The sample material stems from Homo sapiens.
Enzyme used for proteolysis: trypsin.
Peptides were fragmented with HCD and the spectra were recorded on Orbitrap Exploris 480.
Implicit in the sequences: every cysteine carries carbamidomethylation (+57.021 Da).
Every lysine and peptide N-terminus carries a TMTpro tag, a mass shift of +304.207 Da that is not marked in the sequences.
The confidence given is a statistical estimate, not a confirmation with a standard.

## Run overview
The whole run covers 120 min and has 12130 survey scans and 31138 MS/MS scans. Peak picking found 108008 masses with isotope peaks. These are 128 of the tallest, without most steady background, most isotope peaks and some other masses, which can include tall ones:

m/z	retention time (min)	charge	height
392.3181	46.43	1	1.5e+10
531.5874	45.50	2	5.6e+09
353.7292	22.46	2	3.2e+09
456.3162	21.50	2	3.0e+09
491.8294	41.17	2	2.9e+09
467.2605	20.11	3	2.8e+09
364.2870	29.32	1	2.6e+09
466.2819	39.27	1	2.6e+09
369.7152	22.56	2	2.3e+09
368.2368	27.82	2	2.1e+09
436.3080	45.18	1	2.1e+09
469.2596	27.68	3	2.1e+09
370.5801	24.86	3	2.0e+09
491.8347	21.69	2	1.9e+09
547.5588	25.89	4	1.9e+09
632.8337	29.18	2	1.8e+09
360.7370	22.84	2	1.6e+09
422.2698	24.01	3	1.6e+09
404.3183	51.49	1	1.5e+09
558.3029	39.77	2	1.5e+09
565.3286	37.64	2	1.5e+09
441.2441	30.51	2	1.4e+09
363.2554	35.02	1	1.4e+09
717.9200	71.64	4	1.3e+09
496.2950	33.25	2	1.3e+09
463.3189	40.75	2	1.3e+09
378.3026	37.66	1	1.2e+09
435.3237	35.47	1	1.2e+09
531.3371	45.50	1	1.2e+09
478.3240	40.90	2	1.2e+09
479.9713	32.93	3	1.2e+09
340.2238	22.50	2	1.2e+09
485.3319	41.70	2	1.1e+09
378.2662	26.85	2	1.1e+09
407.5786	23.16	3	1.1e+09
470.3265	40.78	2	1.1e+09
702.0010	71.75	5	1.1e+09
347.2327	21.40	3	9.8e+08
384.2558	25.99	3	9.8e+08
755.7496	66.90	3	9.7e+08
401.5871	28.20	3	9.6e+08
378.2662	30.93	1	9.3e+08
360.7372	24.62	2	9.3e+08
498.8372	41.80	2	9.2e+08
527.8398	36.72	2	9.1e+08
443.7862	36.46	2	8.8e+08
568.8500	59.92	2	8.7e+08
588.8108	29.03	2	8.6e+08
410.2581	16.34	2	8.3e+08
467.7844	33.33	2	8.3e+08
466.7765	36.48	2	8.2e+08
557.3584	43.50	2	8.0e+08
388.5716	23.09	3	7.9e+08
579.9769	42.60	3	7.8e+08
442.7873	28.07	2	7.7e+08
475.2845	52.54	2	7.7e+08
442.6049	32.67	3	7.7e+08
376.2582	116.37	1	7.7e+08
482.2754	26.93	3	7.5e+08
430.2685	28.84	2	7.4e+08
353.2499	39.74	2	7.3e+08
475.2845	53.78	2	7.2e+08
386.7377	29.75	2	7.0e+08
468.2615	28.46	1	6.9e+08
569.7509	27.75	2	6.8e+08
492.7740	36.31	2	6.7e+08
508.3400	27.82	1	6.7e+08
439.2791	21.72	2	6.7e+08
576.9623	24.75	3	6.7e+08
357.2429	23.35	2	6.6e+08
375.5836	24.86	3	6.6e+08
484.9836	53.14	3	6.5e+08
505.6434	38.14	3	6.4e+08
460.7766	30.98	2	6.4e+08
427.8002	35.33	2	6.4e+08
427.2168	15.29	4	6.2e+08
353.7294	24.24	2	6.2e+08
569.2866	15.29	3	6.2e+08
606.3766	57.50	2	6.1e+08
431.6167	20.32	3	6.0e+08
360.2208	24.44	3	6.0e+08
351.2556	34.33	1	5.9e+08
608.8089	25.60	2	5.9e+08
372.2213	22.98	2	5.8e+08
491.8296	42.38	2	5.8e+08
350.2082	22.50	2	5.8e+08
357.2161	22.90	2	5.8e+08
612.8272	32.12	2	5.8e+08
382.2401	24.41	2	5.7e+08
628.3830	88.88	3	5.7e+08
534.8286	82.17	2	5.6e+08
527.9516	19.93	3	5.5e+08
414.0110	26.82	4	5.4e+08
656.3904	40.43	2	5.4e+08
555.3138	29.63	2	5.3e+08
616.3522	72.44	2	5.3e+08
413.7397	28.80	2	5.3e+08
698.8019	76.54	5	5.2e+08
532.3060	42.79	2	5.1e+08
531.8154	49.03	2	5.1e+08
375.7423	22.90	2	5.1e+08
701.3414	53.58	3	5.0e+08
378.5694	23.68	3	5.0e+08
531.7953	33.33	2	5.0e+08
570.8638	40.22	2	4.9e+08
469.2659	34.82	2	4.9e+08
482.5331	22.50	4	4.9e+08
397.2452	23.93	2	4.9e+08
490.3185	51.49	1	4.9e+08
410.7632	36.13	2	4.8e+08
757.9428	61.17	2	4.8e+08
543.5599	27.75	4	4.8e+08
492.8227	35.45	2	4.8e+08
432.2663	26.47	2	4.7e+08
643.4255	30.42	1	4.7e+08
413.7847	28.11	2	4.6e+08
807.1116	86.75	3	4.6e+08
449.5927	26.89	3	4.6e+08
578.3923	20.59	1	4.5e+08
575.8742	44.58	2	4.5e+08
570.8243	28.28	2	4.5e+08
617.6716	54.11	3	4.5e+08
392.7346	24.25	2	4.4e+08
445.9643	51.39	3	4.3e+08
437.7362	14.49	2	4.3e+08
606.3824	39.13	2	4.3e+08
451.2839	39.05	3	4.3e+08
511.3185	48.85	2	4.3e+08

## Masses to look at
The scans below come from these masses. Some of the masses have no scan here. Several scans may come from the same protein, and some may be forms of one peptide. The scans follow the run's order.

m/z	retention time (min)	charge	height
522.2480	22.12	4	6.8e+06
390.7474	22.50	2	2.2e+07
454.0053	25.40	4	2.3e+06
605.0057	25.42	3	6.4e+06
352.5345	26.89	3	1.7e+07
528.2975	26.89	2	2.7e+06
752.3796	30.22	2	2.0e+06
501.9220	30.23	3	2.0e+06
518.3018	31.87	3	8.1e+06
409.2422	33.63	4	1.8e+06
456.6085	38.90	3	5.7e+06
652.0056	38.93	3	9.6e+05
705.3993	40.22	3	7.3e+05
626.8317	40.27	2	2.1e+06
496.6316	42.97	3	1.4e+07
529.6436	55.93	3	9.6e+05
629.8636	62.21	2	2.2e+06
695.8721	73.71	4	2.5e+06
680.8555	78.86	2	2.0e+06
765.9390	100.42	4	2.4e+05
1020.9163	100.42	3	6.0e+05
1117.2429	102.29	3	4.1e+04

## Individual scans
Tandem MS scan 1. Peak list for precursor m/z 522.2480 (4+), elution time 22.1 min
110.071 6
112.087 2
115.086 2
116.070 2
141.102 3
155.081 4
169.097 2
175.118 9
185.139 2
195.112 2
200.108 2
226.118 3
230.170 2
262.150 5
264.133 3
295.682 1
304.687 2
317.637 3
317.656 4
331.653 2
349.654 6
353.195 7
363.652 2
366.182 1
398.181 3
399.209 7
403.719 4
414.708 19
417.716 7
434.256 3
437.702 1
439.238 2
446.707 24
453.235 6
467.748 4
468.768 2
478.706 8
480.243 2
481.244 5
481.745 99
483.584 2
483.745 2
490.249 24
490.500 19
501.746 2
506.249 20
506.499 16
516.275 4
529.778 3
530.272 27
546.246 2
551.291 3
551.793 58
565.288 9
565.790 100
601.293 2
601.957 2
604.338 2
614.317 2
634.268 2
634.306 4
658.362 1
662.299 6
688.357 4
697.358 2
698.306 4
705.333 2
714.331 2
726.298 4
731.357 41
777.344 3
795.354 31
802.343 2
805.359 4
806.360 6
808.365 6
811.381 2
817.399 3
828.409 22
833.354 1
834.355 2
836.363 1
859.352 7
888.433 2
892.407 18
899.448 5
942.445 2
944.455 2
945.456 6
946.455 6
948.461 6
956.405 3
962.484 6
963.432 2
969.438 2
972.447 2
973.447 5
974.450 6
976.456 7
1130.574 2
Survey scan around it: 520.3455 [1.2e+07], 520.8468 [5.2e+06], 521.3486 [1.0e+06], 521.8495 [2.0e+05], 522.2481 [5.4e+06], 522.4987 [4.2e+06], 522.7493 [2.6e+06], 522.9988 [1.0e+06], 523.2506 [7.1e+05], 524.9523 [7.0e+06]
Annotated peaks: -
Rank 1: unassigned

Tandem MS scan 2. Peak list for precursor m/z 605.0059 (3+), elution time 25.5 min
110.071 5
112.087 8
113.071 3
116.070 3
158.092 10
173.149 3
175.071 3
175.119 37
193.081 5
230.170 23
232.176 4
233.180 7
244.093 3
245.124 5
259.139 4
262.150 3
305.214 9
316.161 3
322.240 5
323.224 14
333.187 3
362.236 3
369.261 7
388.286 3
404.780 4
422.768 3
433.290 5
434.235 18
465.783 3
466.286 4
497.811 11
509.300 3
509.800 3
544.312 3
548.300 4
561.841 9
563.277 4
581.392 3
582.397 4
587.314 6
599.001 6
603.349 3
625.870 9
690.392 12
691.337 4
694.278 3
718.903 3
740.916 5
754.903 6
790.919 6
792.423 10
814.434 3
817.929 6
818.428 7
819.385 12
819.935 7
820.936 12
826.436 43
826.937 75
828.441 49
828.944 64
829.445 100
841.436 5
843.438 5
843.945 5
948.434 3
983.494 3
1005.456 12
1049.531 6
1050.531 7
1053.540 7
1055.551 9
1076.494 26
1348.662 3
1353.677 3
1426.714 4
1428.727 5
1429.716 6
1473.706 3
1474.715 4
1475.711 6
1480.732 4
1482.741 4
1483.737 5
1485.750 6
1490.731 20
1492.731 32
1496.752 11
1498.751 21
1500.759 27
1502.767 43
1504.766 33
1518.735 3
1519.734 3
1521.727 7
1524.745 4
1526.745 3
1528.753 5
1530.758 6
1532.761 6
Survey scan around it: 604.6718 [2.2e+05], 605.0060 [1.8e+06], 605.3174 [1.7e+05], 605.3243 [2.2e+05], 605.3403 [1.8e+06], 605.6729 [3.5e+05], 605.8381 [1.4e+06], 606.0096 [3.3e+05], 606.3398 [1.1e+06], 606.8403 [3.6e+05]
Annotated peaks: 112.087 (imm(R-NH3)); 158.092 (y1-NH3+); 175.119 (y1+); 245.124 (y2-NH3+); 262.150 (y2+); 305.214 (cleaved tag); 316.161 (y3-NH3+); 333.187 (y3+); 369.261 (b1++); 404.780 (b2++); 433.290 (b3++); 434.235 (y4+); 497.811 (b4++); 561.841 (b5++); 563.277 (y5+); 599.001 (parent-H2O+++); 625.870 (b6++); 690.392 (b7++); 691.337 (y6+); 740.916 (b8++); 948.434 (y8+); 1005.456 (y9+); 1076.494 (y10+)
Rank 1: KAGEQQETASR
Posterior probability: 99%
Close rivals: none
Source protein: Nuclear mitotic apparatus protein 1 (NUMA1, Q14980)

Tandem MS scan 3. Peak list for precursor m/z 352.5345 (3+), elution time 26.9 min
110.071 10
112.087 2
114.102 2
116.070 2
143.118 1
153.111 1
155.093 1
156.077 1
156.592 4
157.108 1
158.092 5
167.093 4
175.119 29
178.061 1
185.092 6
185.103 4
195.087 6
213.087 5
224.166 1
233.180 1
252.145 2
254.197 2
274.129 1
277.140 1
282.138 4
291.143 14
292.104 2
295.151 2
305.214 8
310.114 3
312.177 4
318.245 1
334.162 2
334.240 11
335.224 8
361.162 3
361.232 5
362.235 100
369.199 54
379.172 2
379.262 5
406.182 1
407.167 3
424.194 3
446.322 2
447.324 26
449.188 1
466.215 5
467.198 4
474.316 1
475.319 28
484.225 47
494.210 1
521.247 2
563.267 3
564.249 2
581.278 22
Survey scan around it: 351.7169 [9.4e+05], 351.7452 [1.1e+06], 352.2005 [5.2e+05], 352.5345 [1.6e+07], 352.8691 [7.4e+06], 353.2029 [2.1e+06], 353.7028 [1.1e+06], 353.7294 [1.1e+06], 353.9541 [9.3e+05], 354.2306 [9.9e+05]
Annotated peaks: 110.071 (imm(H)); 112.087 (imm(R-NH3)); 156.592 (y2++); 157.108 (y1-H2O+); 158.092 (y1-NH3+); 167.093 (internal-GH-CO); 175.119 (y1+); 185.092 (internal-PD-CO); 185.103 (y3++); 195.087 (internal-GH); 213.087 (internal-PD); 282.138 (y5-H2O++); 291.143 (y5++); 295.151 (y2-NH3+); 305.214 (cleaved tag); 310.114 (internal-DGH); 312.177 (y2+); 334.240 (a1+); 362.235 (b1+); 369.199 (y3+); 407.167 (internal-PDGH); 447.324 (a2+); 466.215 (y4-H2O+); 467.198 (y4-NH3+); 475.319 (b2+); 484.225 (y4+); 563.267 (y5-H2O+); 564.249 (y5-NH3+); 581.278 (y5+)
Rank 1: GIPDGHR
Posterior probability: 99%
Close rivals: none
Source protein: Catalase (CAT, P04040)

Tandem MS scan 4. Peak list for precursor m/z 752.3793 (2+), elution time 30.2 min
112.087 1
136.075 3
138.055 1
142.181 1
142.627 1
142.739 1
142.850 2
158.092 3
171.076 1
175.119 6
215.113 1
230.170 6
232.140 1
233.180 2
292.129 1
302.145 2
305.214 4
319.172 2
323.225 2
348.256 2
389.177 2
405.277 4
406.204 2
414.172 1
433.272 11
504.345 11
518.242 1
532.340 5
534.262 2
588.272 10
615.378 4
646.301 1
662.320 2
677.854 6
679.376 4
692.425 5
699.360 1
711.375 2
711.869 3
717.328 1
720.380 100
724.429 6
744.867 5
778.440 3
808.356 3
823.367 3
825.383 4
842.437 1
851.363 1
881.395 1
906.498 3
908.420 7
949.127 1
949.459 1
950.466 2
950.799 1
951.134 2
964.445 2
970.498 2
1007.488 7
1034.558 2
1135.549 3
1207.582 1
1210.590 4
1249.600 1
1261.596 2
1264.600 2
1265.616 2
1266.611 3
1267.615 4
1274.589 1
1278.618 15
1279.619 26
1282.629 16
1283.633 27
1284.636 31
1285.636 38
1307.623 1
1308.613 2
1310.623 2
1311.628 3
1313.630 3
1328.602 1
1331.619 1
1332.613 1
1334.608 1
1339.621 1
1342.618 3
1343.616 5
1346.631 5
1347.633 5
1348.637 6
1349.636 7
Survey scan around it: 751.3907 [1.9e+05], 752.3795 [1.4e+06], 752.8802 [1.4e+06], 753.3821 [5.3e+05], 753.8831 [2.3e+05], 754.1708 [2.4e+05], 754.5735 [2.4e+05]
Annotated peaks: 112.087 (imm(R-NH3)); 136.075 (imm(Y)); 158.092 (y1-NH3+); 175.119 (y1+); 215.113 (y2-NH3+); 232.140 (y2+); 302.145 (y3-NH3+); 305.214 (cleaved tag); 319.172 (y3+); 389.177 (y4-NH3+); 405.277 (a1+); 406.204 (y4+); 433.272 (b1+); 504.345 (a2+); 532.340 (b2+); 534.262 (y5+); 615.378 (b3-CH4SO+); 662.320 (y6+); 679.376 (b3+); 720.380 (parent-CH4SO++); 778.440 (b4-CH4SO+); 808.356 (y7-NH3+); 825.383 (y7+); 842.437 (b4+); 906.498 (b5-CH4SO+); 908.420 (y8-CH4SO+); 970.498 (b5+); 1007.488 (y9-CH4SO+); 1034.558 (b6-CH4SO+); 1311.628 (b9-H2O+)
Rank 1: QVM(ox)YQQSSGR
Posterior probability: 90%
Close rivals: none
Source protein: Mammalian ependymin-related protein 1 (EPDR1, Q9UM22)

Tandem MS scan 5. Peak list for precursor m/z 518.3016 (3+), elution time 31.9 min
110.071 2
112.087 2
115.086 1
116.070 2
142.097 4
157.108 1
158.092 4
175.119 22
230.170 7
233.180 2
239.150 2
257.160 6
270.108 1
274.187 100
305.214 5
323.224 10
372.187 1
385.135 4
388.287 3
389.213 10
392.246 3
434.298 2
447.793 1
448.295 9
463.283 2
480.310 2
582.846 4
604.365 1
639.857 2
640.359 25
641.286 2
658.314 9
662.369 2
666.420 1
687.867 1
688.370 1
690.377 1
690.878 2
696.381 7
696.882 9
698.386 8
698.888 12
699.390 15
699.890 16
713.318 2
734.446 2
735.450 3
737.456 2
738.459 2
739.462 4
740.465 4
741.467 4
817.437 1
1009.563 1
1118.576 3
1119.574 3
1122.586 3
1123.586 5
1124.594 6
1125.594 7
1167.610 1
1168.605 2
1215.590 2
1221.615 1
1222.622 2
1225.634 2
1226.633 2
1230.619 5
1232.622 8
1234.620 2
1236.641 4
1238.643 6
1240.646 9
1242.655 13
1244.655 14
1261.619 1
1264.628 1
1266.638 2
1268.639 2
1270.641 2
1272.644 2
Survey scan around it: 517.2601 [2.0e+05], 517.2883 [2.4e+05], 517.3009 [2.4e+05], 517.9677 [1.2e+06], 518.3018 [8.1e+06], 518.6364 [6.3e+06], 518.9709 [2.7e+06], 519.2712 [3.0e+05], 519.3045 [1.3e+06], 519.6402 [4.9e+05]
Annotated peaks: 112.087 (imm(R-NH3)); 157.108 (y1-H2O+); 158.092 (y1-NH3+); 175.119 (y1+); 257.160 (y2-NH3+); 270.108 (internal-PGD); 274.187 (y2+); 305.214 (cleaved tag); 372.187 (y3-NH3+); 385.135 (internal-PGDD); 389.213 (y3+); 392.246 (b1+); 448.295 (b3++); 463.283 (b2+); 582.846 (b6++); 640.359 (b7++); 641.286 (y6-NH3+); 658.314 (y6+)
Rank 1: SAKPGDDVR
Posterior probability: 99%
Close rivals: none
Source protein: Succinyl-CoA:3-ketoacid coenzyme A transferase 1, mitochondrial (OXCT1, P55809)

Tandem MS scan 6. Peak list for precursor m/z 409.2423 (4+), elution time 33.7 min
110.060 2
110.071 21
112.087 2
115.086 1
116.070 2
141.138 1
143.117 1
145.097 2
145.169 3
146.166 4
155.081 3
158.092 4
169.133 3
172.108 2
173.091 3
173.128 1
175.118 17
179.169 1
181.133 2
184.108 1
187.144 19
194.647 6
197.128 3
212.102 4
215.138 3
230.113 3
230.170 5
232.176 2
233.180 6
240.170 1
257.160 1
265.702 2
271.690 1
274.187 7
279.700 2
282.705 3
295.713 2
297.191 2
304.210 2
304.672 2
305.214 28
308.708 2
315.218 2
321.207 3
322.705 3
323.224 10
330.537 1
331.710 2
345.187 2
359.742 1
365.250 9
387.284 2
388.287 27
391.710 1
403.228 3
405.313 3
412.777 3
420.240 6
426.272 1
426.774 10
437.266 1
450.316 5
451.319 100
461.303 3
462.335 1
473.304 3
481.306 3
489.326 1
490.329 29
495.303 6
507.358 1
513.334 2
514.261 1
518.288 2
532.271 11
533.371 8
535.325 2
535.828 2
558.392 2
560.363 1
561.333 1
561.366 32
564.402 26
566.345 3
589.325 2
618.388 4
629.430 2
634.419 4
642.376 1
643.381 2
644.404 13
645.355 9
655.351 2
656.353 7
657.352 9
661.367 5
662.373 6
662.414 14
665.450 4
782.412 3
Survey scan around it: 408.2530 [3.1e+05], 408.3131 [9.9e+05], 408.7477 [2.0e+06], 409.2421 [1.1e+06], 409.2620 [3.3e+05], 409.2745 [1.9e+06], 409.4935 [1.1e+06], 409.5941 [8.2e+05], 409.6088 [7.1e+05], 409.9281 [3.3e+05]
Annotated peaks: 110.071 (imm(H)); 112.087 (imm(R-NH3)); 158.092 (y1-NH3+); 175.118 (y1+); 257.160 (y2-NH3+); 274.187 (y2+); 305.214 (cleaved tag); 330.537 (b3+++); 391.710 (y6++); 403.228 (y3+); 420.240 (b1+); 426.774 (b2++); 495.303 (b3++); 514.261 (y4-H2O+); 532.271 (y4+); 645.355 (y5+); 782.412 (y6+)
Rank 1: DKHIEEVR
Posterior probability: 99%
Close rivals: none
Source protein: Stathmin (STMN1, P16949)

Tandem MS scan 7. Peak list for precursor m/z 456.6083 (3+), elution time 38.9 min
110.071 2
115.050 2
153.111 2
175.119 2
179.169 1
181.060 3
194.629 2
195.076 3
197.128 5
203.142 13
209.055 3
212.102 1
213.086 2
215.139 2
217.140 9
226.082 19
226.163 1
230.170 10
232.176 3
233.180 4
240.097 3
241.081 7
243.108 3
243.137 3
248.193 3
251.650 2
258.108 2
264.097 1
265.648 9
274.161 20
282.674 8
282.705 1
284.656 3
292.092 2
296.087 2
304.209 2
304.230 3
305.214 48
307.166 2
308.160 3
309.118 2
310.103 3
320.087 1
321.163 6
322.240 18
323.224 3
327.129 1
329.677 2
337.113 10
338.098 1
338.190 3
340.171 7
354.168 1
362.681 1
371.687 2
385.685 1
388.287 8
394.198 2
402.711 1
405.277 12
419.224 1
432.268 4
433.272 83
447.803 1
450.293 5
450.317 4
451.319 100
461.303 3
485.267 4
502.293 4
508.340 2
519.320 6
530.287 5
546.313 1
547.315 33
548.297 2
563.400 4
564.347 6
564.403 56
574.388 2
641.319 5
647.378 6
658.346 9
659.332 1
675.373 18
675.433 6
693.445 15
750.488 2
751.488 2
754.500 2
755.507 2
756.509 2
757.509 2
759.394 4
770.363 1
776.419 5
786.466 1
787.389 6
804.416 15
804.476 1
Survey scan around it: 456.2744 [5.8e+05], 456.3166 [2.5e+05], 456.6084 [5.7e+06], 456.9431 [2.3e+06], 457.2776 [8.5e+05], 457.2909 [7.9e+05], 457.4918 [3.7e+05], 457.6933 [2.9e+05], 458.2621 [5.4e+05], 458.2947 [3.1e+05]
Annotated peaks: 226.163 (y1++); 243.108 (internal-GAN); 282.705 (y2++); 305.214 (cleaved tag); 405.277 (a1+); 433.272 (b1+); 451.319 (y1+); 564.403 (y2+); 647.378 (a4+); 658.346 (b4-NH3+); 675.373 (b4+); 675.433 (y3-H2O+); 693.445 (y3+); 776.419 (a5+); 787.389 (b5-NH3+); 804.416 (b5+)
Rank 1: QGANEIK
Posterior probability: 70%
Close rivals: none
Source protein: Homeobox-containing protein 1 (HMBOX1, Q6NT76), if the peptide is right

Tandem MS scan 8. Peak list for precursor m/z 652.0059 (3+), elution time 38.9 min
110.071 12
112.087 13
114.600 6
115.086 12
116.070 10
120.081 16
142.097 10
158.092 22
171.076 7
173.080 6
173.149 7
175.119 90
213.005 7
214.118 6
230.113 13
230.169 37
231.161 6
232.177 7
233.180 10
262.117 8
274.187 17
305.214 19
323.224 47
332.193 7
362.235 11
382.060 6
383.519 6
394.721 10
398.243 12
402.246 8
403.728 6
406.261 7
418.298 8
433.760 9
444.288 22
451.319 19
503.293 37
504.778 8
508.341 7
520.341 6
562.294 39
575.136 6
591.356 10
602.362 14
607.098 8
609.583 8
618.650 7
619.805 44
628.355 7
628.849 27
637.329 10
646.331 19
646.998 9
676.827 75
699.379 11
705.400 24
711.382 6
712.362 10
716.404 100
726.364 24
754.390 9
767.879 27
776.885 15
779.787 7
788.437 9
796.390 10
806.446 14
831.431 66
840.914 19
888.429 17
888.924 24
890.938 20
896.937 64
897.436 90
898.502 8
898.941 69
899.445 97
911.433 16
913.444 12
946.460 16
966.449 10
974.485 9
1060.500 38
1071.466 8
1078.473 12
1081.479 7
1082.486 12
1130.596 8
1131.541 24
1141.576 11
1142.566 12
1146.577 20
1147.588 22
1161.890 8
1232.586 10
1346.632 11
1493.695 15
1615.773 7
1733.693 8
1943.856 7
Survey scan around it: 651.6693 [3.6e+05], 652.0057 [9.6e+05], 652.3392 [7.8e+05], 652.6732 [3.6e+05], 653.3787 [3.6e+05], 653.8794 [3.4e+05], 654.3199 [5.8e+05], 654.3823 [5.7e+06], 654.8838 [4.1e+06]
Annotated peaks: 112.087 (imm(R-NH3)); 120.081 (imm(F)); 158.092 (y1-NH3+); 175.119 (y1+); 214.118 (internal-NV); 230.113 (internal-TQ); 231.161 (b1++); 262.117 (internal-FN); 274.187 (y2+); 305.214 (cleaved tag); 402.246 (y3+); 403.728 (b4-NH3++); 503.293 (y4+); 504.778 (b6++); 562.294 (b7++); 591.356 (b2-NH3+); 602.362 (y5+); 619.805 (b8++); 646.331 (parent-NH3+++); 676.827 (b9++); 699.379 (y6-NH3+); 705.400 (b3-NH3+); 716.404 (y6+); 726.364 (b10++); 767.879 (b11-H2O++); 776.885 (b11++); 806.446 (b4-NH3+); 831.431 (y7+); 840.914 (b12++); 946.460 (y8+); 1060.500 (y9+); 1131.541 (y10+); 1232.586 (y11+); 1346.632 (y12+); 1493.695 (y13+)
Rank 1: RFNTANDDNVTQVR
Posterior probability: 99%
Close rivals: none
Source protein: Catalase (CAT, P04040)

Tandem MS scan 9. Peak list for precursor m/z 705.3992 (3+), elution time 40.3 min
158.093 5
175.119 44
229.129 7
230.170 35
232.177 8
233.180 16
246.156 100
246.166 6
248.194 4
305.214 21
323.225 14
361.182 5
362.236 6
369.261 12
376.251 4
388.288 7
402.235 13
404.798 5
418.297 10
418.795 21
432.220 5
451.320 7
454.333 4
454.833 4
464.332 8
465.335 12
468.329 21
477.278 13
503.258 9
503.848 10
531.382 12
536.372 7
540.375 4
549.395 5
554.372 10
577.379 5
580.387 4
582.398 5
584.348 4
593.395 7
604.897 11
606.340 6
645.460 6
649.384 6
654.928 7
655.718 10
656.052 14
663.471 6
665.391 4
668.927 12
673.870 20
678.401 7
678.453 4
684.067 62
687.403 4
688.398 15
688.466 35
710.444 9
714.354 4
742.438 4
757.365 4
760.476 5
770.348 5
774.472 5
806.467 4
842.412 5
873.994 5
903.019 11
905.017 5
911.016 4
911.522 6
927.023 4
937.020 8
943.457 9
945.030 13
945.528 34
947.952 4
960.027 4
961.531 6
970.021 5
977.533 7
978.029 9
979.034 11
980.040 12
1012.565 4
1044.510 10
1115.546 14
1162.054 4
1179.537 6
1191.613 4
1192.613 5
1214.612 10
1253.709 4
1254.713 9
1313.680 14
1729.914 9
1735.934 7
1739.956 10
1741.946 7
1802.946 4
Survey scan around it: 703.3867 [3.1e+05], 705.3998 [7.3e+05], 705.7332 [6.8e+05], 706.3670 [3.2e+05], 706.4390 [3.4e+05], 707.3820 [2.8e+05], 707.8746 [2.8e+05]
Annotated peaks: 158.093 (y1-NH3+); 175.119 (y1+); 229.129 (y2-NH3+); 246.156 (y2+); 305.214 (cleaved tag); 361.182 (y3+); 369.261 (b1++); 418.795 (b2++); 432.220 (y4+); 468.329 (b3++); 503.258 (y5+); 503.848 (b4++); 554.372 (b5++); 604.897 (b6++); 668.927 (b7++); 684.067 (parent-CH4SO+++); 714.354 (y7-CH4SO+); 742.438 (b8++); 806.467 (b9++); 842.412 (y8-CH4SO+); 943.457 (y9-CH4SO+); 961.531 (b13-H2O++); 1044.510 (y10-CH4SO+); 1115.546 (y11-CH4SO+); 1179.537 (y11+); 1214.612 (y12-CH4SO+); 1313.680 (y13-CH4SO+)
Rank 1: KVVATTQM(ox)QAADAR
Posterior probability: 99%
Close rivals: none
Source protein: Aminopeptidase N (ANPEP, P15144)

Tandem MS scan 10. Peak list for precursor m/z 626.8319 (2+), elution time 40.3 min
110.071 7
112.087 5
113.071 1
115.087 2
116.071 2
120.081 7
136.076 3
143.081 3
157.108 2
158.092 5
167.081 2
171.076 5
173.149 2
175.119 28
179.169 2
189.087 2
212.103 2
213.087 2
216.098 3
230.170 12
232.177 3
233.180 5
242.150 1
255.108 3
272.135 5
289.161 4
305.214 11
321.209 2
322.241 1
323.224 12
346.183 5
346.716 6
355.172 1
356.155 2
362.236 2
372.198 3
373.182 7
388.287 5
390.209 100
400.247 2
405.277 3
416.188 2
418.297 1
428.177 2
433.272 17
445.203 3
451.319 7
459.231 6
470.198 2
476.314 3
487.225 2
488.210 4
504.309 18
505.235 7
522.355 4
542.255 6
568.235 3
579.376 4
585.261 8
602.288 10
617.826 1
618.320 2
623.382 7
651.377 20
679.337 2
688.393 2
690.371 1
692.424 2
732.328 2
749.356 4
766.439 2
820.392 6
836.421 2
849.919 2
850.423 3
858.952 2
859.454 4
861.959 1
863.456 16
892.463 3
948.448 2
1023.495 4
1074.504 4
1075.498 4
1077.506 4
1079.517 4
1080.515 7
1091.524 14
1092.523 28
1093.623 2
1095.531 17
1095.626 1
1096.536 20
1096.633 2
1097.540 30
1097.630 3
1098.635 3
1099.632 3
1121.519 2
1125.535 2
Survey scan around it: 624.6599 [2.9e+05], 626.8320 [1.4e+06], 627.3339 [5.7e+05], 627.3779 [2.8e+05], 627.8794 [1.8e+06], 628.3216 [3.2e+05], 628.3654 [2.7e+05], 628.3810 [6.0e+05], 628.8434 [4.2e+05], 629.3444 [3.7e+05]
Annotated peaks: 112.087 (imm(R-NH3)); 120.081 (imm(F)); 157.108 (y1-H2O+); 158.092 (y1-NH3+); 175.119 (y1+); 213.087 (internal-PN(deam)); 216.098 (internal-TN); 272.135 (y2-NH3+); 289.161 (y2+); 305.214 (cleaved tag); 372.198 (y3-H2O+); 373.182 (y3-NH3+); 390.209 (y3+); 405.277 (a1+); 428.177 (internal-PN(deam)TN); 433.272 (b1+); 476.314 (a2+); 487.225 (y4-H2O+); 488.210 (y4-NH3+); 504.309 (b2+); 505.235 (y4+); 585.261 (y5-NH3+); 602.288 (y5+); 617.826 (parent-H2O++); 618.320 (parent-NH3++); 623.382 (a3+); 651.377 (b3+); 732.328 (y6-NH3+); 749.356 (y6+); 820.392 (y7+); 863.456 (b5+)
Rank 1: QAFPN(deam)TNR
Posterior probability: 99%
Close rivals: none
Source protein: Elongation factor 1-gamma (EEF1G, P26641)

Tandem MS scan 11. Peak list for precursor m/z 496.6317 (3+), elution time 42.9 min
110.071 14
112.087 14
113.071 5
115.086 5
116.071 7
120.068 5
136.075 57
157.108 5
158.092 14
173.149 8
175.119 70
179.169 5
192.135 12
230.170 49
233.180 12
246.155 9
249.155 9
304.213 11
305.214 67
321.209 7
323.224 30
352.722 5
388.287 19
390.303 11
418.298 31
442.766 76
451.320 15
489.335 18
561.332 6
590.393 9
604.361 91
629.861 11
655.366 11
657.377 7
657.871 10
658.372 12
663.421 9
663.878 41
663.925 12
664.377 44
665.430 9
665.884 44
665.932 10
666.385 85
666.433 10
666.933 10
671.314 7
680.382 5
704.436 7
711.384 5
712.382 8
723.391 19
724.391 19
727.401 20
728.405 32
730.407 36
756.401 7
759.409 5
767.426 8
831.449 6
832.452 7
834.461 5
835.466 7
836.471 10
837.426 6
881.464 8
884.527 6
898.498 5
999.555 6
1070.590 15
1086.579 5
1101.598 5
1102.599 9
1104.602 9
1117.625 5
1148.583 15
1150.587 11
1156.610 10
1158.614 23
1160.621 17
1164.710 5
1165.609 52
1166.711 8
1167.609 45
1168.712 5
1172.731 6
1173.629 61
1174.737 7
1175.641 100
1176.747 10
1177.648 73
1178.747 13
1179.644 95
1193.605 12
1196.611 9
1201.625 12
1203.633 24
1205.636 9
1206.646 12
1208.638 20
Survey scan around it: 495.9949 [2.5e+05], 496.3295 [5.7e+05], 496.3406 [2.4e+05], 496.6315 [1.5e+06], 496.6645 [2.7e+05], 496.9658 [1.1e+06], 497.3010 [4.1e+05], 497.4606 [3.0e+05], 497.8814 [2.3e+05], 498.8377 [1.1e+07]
Annotated peaks: 112.087 (imm(R-NH3)); 304.213 (y2++); 305.214 (cleaved tag); 390.303 (a1+); 418.298 (b1+); 451.320 (y1+); 489.335 (b2+); 881.464 (b5+); 898.498 (y4+); 999.555 (y5+); 1070.590 (y6+)
Rank 1: LATQM(diox)RK
Posterior probability: 40%
Close rivals: none
Source protein: Integrin beta-3 (ITGB3, P05106), if the peptide is right

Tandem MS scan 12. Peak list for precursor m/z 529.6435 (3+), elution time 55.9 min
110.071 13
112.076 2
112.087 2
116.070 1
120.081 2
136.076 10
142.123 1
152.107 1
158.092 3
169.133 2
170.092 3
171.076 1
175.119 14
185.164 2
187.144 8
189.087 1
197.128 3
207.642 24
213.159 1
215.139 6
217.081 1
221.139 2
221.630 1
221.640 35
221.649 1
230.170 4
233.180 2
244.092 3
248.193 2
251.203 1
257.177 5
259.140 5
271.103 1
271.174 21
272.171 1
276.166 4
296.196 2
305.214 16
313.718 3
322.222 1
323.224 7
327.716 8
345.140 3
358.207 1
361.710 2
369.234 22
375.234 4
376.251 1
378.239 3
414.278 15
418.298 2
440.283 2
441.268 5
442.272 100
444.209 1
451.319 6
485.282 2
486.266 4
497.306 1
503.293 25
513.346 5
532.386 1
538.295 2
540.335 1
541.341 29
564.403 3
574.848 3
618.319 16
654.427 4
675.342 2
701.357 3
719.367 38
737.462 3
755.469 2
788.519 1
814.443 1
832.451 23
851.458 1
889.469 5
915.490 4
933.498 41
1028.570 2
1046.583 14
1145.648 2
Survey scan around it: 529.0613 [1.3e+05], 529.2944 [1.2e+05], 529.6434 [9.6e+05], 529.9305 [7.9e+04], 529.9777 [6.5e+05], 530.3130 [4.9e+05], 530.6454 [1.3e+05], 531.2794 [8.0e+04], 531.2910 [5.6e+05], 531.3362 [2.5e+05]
Annotated peaks: 110.071 (imm(H)); 112.087 (imm(R-NH3)); 158.092 (y1-NH3+); 175.119 (y1+); 185.164 (internal-VL-CO); 187.144 (internal-LT-CO); 189.087 (internal-TD-CO); 197.128 (internal-LT-H2O); 213.159 (internal-VL); 215.139 (internal-LT); 217.081 (internal-TD); 221.640 (b1++); 244.092 (internal-DQ); 259.140 (y2-NH3+); 271.174 (b2++); 276.166 (y2+); 305.214 (cleaved tag); 327.716 (b3++); 345.140 (internal-TDQ); 358.207 (y3-NH3+); 369.234 (b4-H2O++); 375.234 (y3+); 378.239 (b4++); 414.278 (a1+); 442.272 (b1+); 444.209 (internal-TDQV); 485.282 (y4-H2O+); 486.266 (y4-NH3+); 503.293 (y4+); 513.346 (a2+); 541.341 (b2+); 618.319 (y5+); 654.427 (b3+); 701.357 (y6-H2O+); 719.367 (y6+); 737.462 (b4-H2O+); 755.469 (b4+); 814.443 (y7-H2O+); 832.451 (y7+); 915.490 (y8-H2O+); 933.498 (y8+); 1028.570 (y9-H2O+); 1046.583 (y9+); 1145.648 (y10+)
Rank 1: HVLTLTDQVTR
Posterior probability: 99%
Close rivals: none
Source protein: Integrin beta-3 (ITGB3, P05106)

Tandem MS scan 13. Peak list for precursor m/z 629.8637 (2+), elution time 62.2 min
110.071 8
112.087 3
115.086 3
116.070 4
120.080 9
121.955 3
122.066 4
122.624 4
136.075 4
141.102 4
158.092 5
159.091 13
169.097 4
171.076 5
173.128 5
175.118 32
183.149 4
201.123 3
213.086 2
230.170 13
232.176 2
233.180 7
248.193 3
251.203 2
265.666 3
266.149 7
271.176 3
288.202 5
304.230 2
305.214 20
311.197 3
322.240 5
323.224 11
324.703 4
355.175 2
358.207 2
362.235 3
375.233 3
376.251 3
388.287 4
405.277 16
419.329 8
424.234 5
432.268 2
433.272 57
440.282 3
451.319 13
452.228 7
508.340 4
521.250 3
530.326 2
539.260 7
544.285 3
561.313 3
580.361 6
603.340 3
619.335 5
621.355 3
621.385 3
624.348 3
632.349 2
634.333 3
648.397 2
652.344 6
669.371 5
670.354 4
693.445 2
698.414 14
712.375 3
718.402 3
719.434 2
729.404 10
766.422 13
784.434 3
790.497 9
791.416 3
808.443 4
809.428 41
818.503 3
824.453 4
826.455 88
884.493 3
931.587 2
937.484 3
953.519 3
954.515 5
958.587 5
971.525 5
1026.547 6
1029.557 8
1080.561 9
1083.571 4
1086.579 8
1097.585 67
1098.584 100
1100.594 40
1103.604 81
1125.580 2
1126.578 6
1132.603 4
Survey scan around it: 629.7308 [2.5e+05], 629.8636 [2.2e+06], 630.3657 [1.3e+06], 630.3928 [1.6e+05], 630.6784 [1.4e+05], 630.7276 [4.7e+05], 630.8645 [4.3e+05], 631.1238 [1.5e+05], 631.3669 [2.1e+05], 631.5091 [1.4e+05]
Annotated peaks: 112.087 (imm(R-NH3)); 158.092 (y1-NH3+); 159.091 (imm(W)); 175.118 (y1+); 266.149 (internal-PPA); 271.176 (y2-NH3+); 288.202 (y2+); 305.214 (cleaved tag); 355.175 (internal-PAW); 358.207 (y3-NH3+); 375.233 (y3+); 405.277 (a1+); 433.272 (b1+); 452.228 (internal-PPAW); 530.326 (b2+); 539.260 (internal-PPAWS); 544.285 (y4-NH3+); 561.313 (y4+); 621.355 (parent-NH3++); 632.349 (y5+); 652.344 (internal-PPAWSI); 698.414 (b4+); 712.375 (y6-NH3+); 729.404 (y6+); 808.443 (y7-H2O+); 809.428 (y7-NH3+); 826.455 (y7+); 884.493 (b5+); 953.519 (b6-H2O+); 971.525 (b6+)
Rank 1: QPPAWSIR
Posterior probability: 99%
Close rivals: none
Source protein: Selenoprotein P (SELENOP, P49908)

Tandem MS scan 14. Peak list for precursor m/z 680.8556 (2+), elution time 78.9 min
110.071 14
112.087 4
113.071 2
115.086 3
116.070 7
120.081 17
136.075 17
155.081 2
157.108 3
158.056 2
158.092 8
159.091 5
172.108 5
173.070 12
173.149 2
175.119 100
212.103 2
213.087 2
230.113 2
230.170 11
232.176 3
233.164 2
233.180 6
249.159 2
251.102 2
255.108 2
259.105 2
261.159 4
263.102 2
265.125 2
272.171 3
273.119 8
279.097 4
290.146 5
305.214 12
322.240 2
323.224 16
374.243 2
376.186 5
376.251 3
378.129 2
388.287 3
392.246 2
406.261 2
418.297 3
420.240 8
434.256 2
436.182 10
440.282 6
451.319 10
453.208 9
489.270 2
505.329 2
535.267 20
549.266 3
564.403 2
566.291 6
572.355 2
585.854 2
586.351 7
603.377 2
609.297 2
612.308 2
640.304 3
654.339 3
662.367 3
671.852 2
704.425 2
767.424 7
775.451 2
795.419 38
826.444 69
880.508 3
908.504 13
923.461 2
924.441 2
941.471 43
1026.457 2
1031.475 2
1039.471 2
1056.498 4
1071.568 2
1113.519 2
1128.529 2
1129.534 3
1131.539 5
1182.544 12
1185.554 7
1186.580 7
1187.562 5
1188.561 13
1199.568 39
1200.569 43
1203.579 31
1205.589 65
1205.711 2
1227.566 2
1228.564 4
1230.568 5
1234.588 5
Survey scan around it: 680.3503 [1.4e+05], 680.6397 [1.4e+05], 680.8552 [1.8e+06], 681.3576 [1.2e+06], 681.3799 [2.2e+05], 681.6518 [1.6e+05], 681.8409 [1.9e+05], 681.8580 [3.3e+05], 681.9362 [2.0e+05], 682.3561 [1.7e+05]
Annotated peaks: 112.087 (imm(R-NH3)); 120.081 (imm(F)); 136.075 (imm(Y)); 157.108 (y1-H2O+); 158.092 (y1-NH3+); 175.119 (y1+); 233.164 (internal-FL-CO); 251.102 (internal-YD-CO); 261.159 (internal-FL); 263.102 (internal-DF); 273.119 (y2-NH3+); 279.097 (internal-YD); 290.146 (y2+); 305.214 (cleaved tag); 374.243 (internal-FLI); 376.186 (internal-DFL); 392.246 (a1+); 420.240 (b1+); 436.182 (y3-NH3+); 453.208 (y3+); 489.270 (internal-DFLI); 535.267 (b2+); 549.266 (y4-NH3+); 566.291 (y4+); 654.339 (a3+); 671.852 (parent-H2O++); 767.424 (a4+); 795.419 (b4+); 826.444 (y6+); 880.508 (a5+); 908.504 (b5+); 923.461 (y7-H2O+); 924.441 (y7-NH3+); 941.471 (y7+); 1071.568 (b6+)
Rank 1: DDFLIYDR
Posterior probability: 99%
Close rivals: none
Source protein: Selenoprotein P (SELENOP, P49908)

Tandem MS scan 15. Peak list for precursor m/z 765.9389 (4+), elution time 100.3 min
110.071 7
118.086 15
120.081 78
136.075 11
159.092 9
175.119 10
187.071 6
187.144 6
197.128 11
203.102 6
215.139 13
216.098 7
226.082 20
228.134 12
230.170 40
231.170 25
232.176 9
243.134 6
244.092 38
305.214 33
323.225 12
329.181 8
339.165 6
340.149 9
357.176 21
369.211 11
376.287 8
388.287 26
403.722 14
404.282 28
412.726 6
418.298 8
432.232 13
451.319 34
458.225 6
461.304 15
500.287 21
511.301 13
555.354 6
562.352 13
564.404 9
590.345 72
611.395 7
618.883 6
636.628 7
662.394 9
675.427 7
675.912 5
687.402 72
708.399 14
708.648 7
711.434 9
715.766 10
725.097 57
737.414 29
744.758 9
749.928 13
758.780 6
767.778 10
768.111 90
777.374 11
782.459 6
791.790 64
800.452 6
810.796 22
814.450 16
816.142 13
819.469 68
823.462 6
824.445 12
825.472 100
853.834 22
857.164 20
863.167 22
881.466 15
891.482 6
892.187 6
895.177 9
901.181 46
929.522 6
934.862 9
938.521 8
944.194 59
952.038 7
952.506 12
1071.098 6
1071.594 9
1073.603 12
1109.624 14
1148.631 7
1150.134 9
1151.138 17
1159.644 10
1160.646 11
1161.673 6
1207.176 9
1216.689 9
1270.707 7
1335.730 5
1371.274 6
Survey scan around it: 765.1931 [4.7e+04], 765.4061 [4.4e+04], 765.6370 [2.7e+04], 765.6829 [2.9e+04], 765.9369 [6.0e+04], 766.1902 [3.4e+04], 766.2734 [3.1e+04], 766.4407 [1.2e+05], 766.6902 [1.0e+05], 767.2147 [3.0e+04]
Annotated peaks: 118.086 (y1+); 120.081 (imm(F)); 187.071 (internal-GE); 187.144 (internal-TI-CO); 197.128 (internal-TI-H2O); 215.139 (internal-TI); 216.098 (internal-SGA); 226.082 (internal-NE-H2O); 228.134 (internal-IN); 231.170 (y2+); 243.134 (internal-LE); 244.092 (internal-NE); 305.214 (cleaved tag); 329.181 (internal-TIN); 339.165 (internal-INE-H2O); 357.176 (internal-INE); 376.287 (a1+); 404.282 (b1+); 458.225 (internal-TINE); 461.304 (b2+); 562.352 (a3+); 590.345 (b3+); 687.402 (b11+++); 725.097 (b12+++); 737.414 (b4+); 749.928 (b9++); 768.111 (b13+++); 791.790 (b14+++); 814.450 (b10++); 824.445 (b5+); 825.472 (b15+++); 863.167 (b16+++); 881.466 (b6+); 901.181 (b17+++); 944.194 (b18+++); 952.506 (b7+)
Rank 1: VGEFSGANKEKLEATINELV
Posterior probability: 99%
Close rivals: none
Source protein: Thioredoxin (TXN, P10599)

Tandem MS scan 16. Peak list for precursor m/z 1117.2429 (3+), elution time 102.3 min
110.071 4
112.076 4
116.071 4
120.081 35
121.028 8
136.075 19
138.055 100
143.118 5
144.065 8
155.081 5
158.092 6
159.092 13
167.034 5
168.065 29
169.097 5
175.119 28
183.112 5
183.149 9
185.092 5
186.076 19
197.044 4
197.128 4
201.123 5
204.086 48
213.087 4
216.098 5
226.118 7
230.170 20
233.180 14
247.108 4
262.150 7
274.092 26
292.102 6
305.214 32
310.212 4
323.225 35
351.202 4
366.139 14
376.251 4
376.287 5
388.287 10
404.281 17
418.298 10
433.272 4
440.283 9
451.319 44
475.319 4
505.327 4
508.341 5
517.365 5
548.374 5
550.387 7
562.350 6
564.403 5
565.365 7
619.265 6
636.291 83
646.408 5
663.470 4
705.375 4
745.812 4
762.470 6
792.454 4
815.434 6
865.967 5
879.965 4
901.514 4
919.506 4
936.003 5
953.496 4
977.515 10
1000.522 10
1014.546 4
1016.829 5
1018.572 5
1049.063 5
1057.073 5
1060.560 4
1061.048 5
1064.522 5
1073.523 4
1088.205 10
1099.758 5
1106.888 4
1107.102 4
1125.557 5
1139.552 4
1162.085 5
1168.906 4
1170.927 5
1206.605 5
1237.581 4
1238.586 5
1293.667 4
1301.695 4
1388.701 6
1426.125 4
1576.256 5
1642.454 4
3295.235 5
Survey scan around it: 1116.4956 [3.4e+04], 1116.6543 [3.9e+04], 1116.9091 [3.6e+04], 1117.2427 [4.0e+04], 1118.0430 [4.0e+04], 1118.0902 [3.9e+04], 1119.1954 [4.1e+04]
Annotated peaks: -
Rank 1: not identified

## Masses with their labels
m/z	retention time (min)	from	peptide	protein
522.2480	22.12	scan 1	no label	-
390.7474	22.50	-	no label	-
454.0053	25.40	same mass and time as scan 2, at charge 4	KAGEQQETASR	NUMA1
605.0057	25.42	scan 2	KAGEQQETASR	NUMA1
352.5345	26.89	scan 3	GIPDGHR	CAT
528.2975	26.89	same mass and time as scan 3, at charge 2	GIPDGHR	CAT
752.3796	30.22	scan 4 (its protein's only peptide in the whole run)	QVM(ox)YQQSSGR	EPDR1 (rests on one peptide)
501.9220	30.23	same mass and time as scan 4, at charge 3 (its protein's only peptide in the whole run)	QVM(ox)YQQSSGR	EPDR1 (rests on one peptide)
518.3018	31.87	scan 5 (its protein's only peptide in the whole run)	SAKPGDDVR	OXCT1 (rests on one peptide)
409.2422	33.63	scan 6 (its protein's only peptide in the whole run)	DKHIEEVR	STMN1 (rests on one peptide)
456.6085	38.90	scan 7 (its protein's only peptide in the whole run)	QGANEIK (uncertain)	HMBOX1, if the peptide is right (rests on one peptide)
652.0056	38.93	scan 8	RFNTANDDNVTQVR	CAT
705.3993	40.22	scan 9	KVVATTQM(ox)QAADAR	ANPEP
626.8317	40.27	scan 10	QAFPN(deam)TNR	EEF1G
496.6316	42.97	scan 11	LATQM(diox)RK (only a guess)	ITGB3, if the peptide is right
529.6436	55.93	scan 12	HVLTLTDQVTR	ITGB3
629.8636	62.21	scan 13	QPPAWSIR	SELENOP
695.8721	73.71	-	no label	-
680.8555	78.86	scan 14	DDFLIYDR	SELENOP
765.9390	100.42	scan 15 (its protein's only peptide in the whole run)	VGEFSGANKEKLEATINELV	TXN (rests on one peptide)
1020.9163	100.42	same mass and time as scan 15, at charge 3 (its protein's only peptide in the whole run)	VGEFSGANKEKLEATINELV	TXN (rests on one peptide)
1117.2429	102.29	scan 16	no label	-

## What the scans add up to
- Scans 3 and 8: 2 peptides of Catalase (CAT, P04040). These scans cover residues 204-210 and 431-444 of its 527 residues.
- Scans 13 and 14: 2 peptides of Selenoprotein P (SELENOP, P49908). These scans cover residues 30-37 and 132-139 of its 381 residues.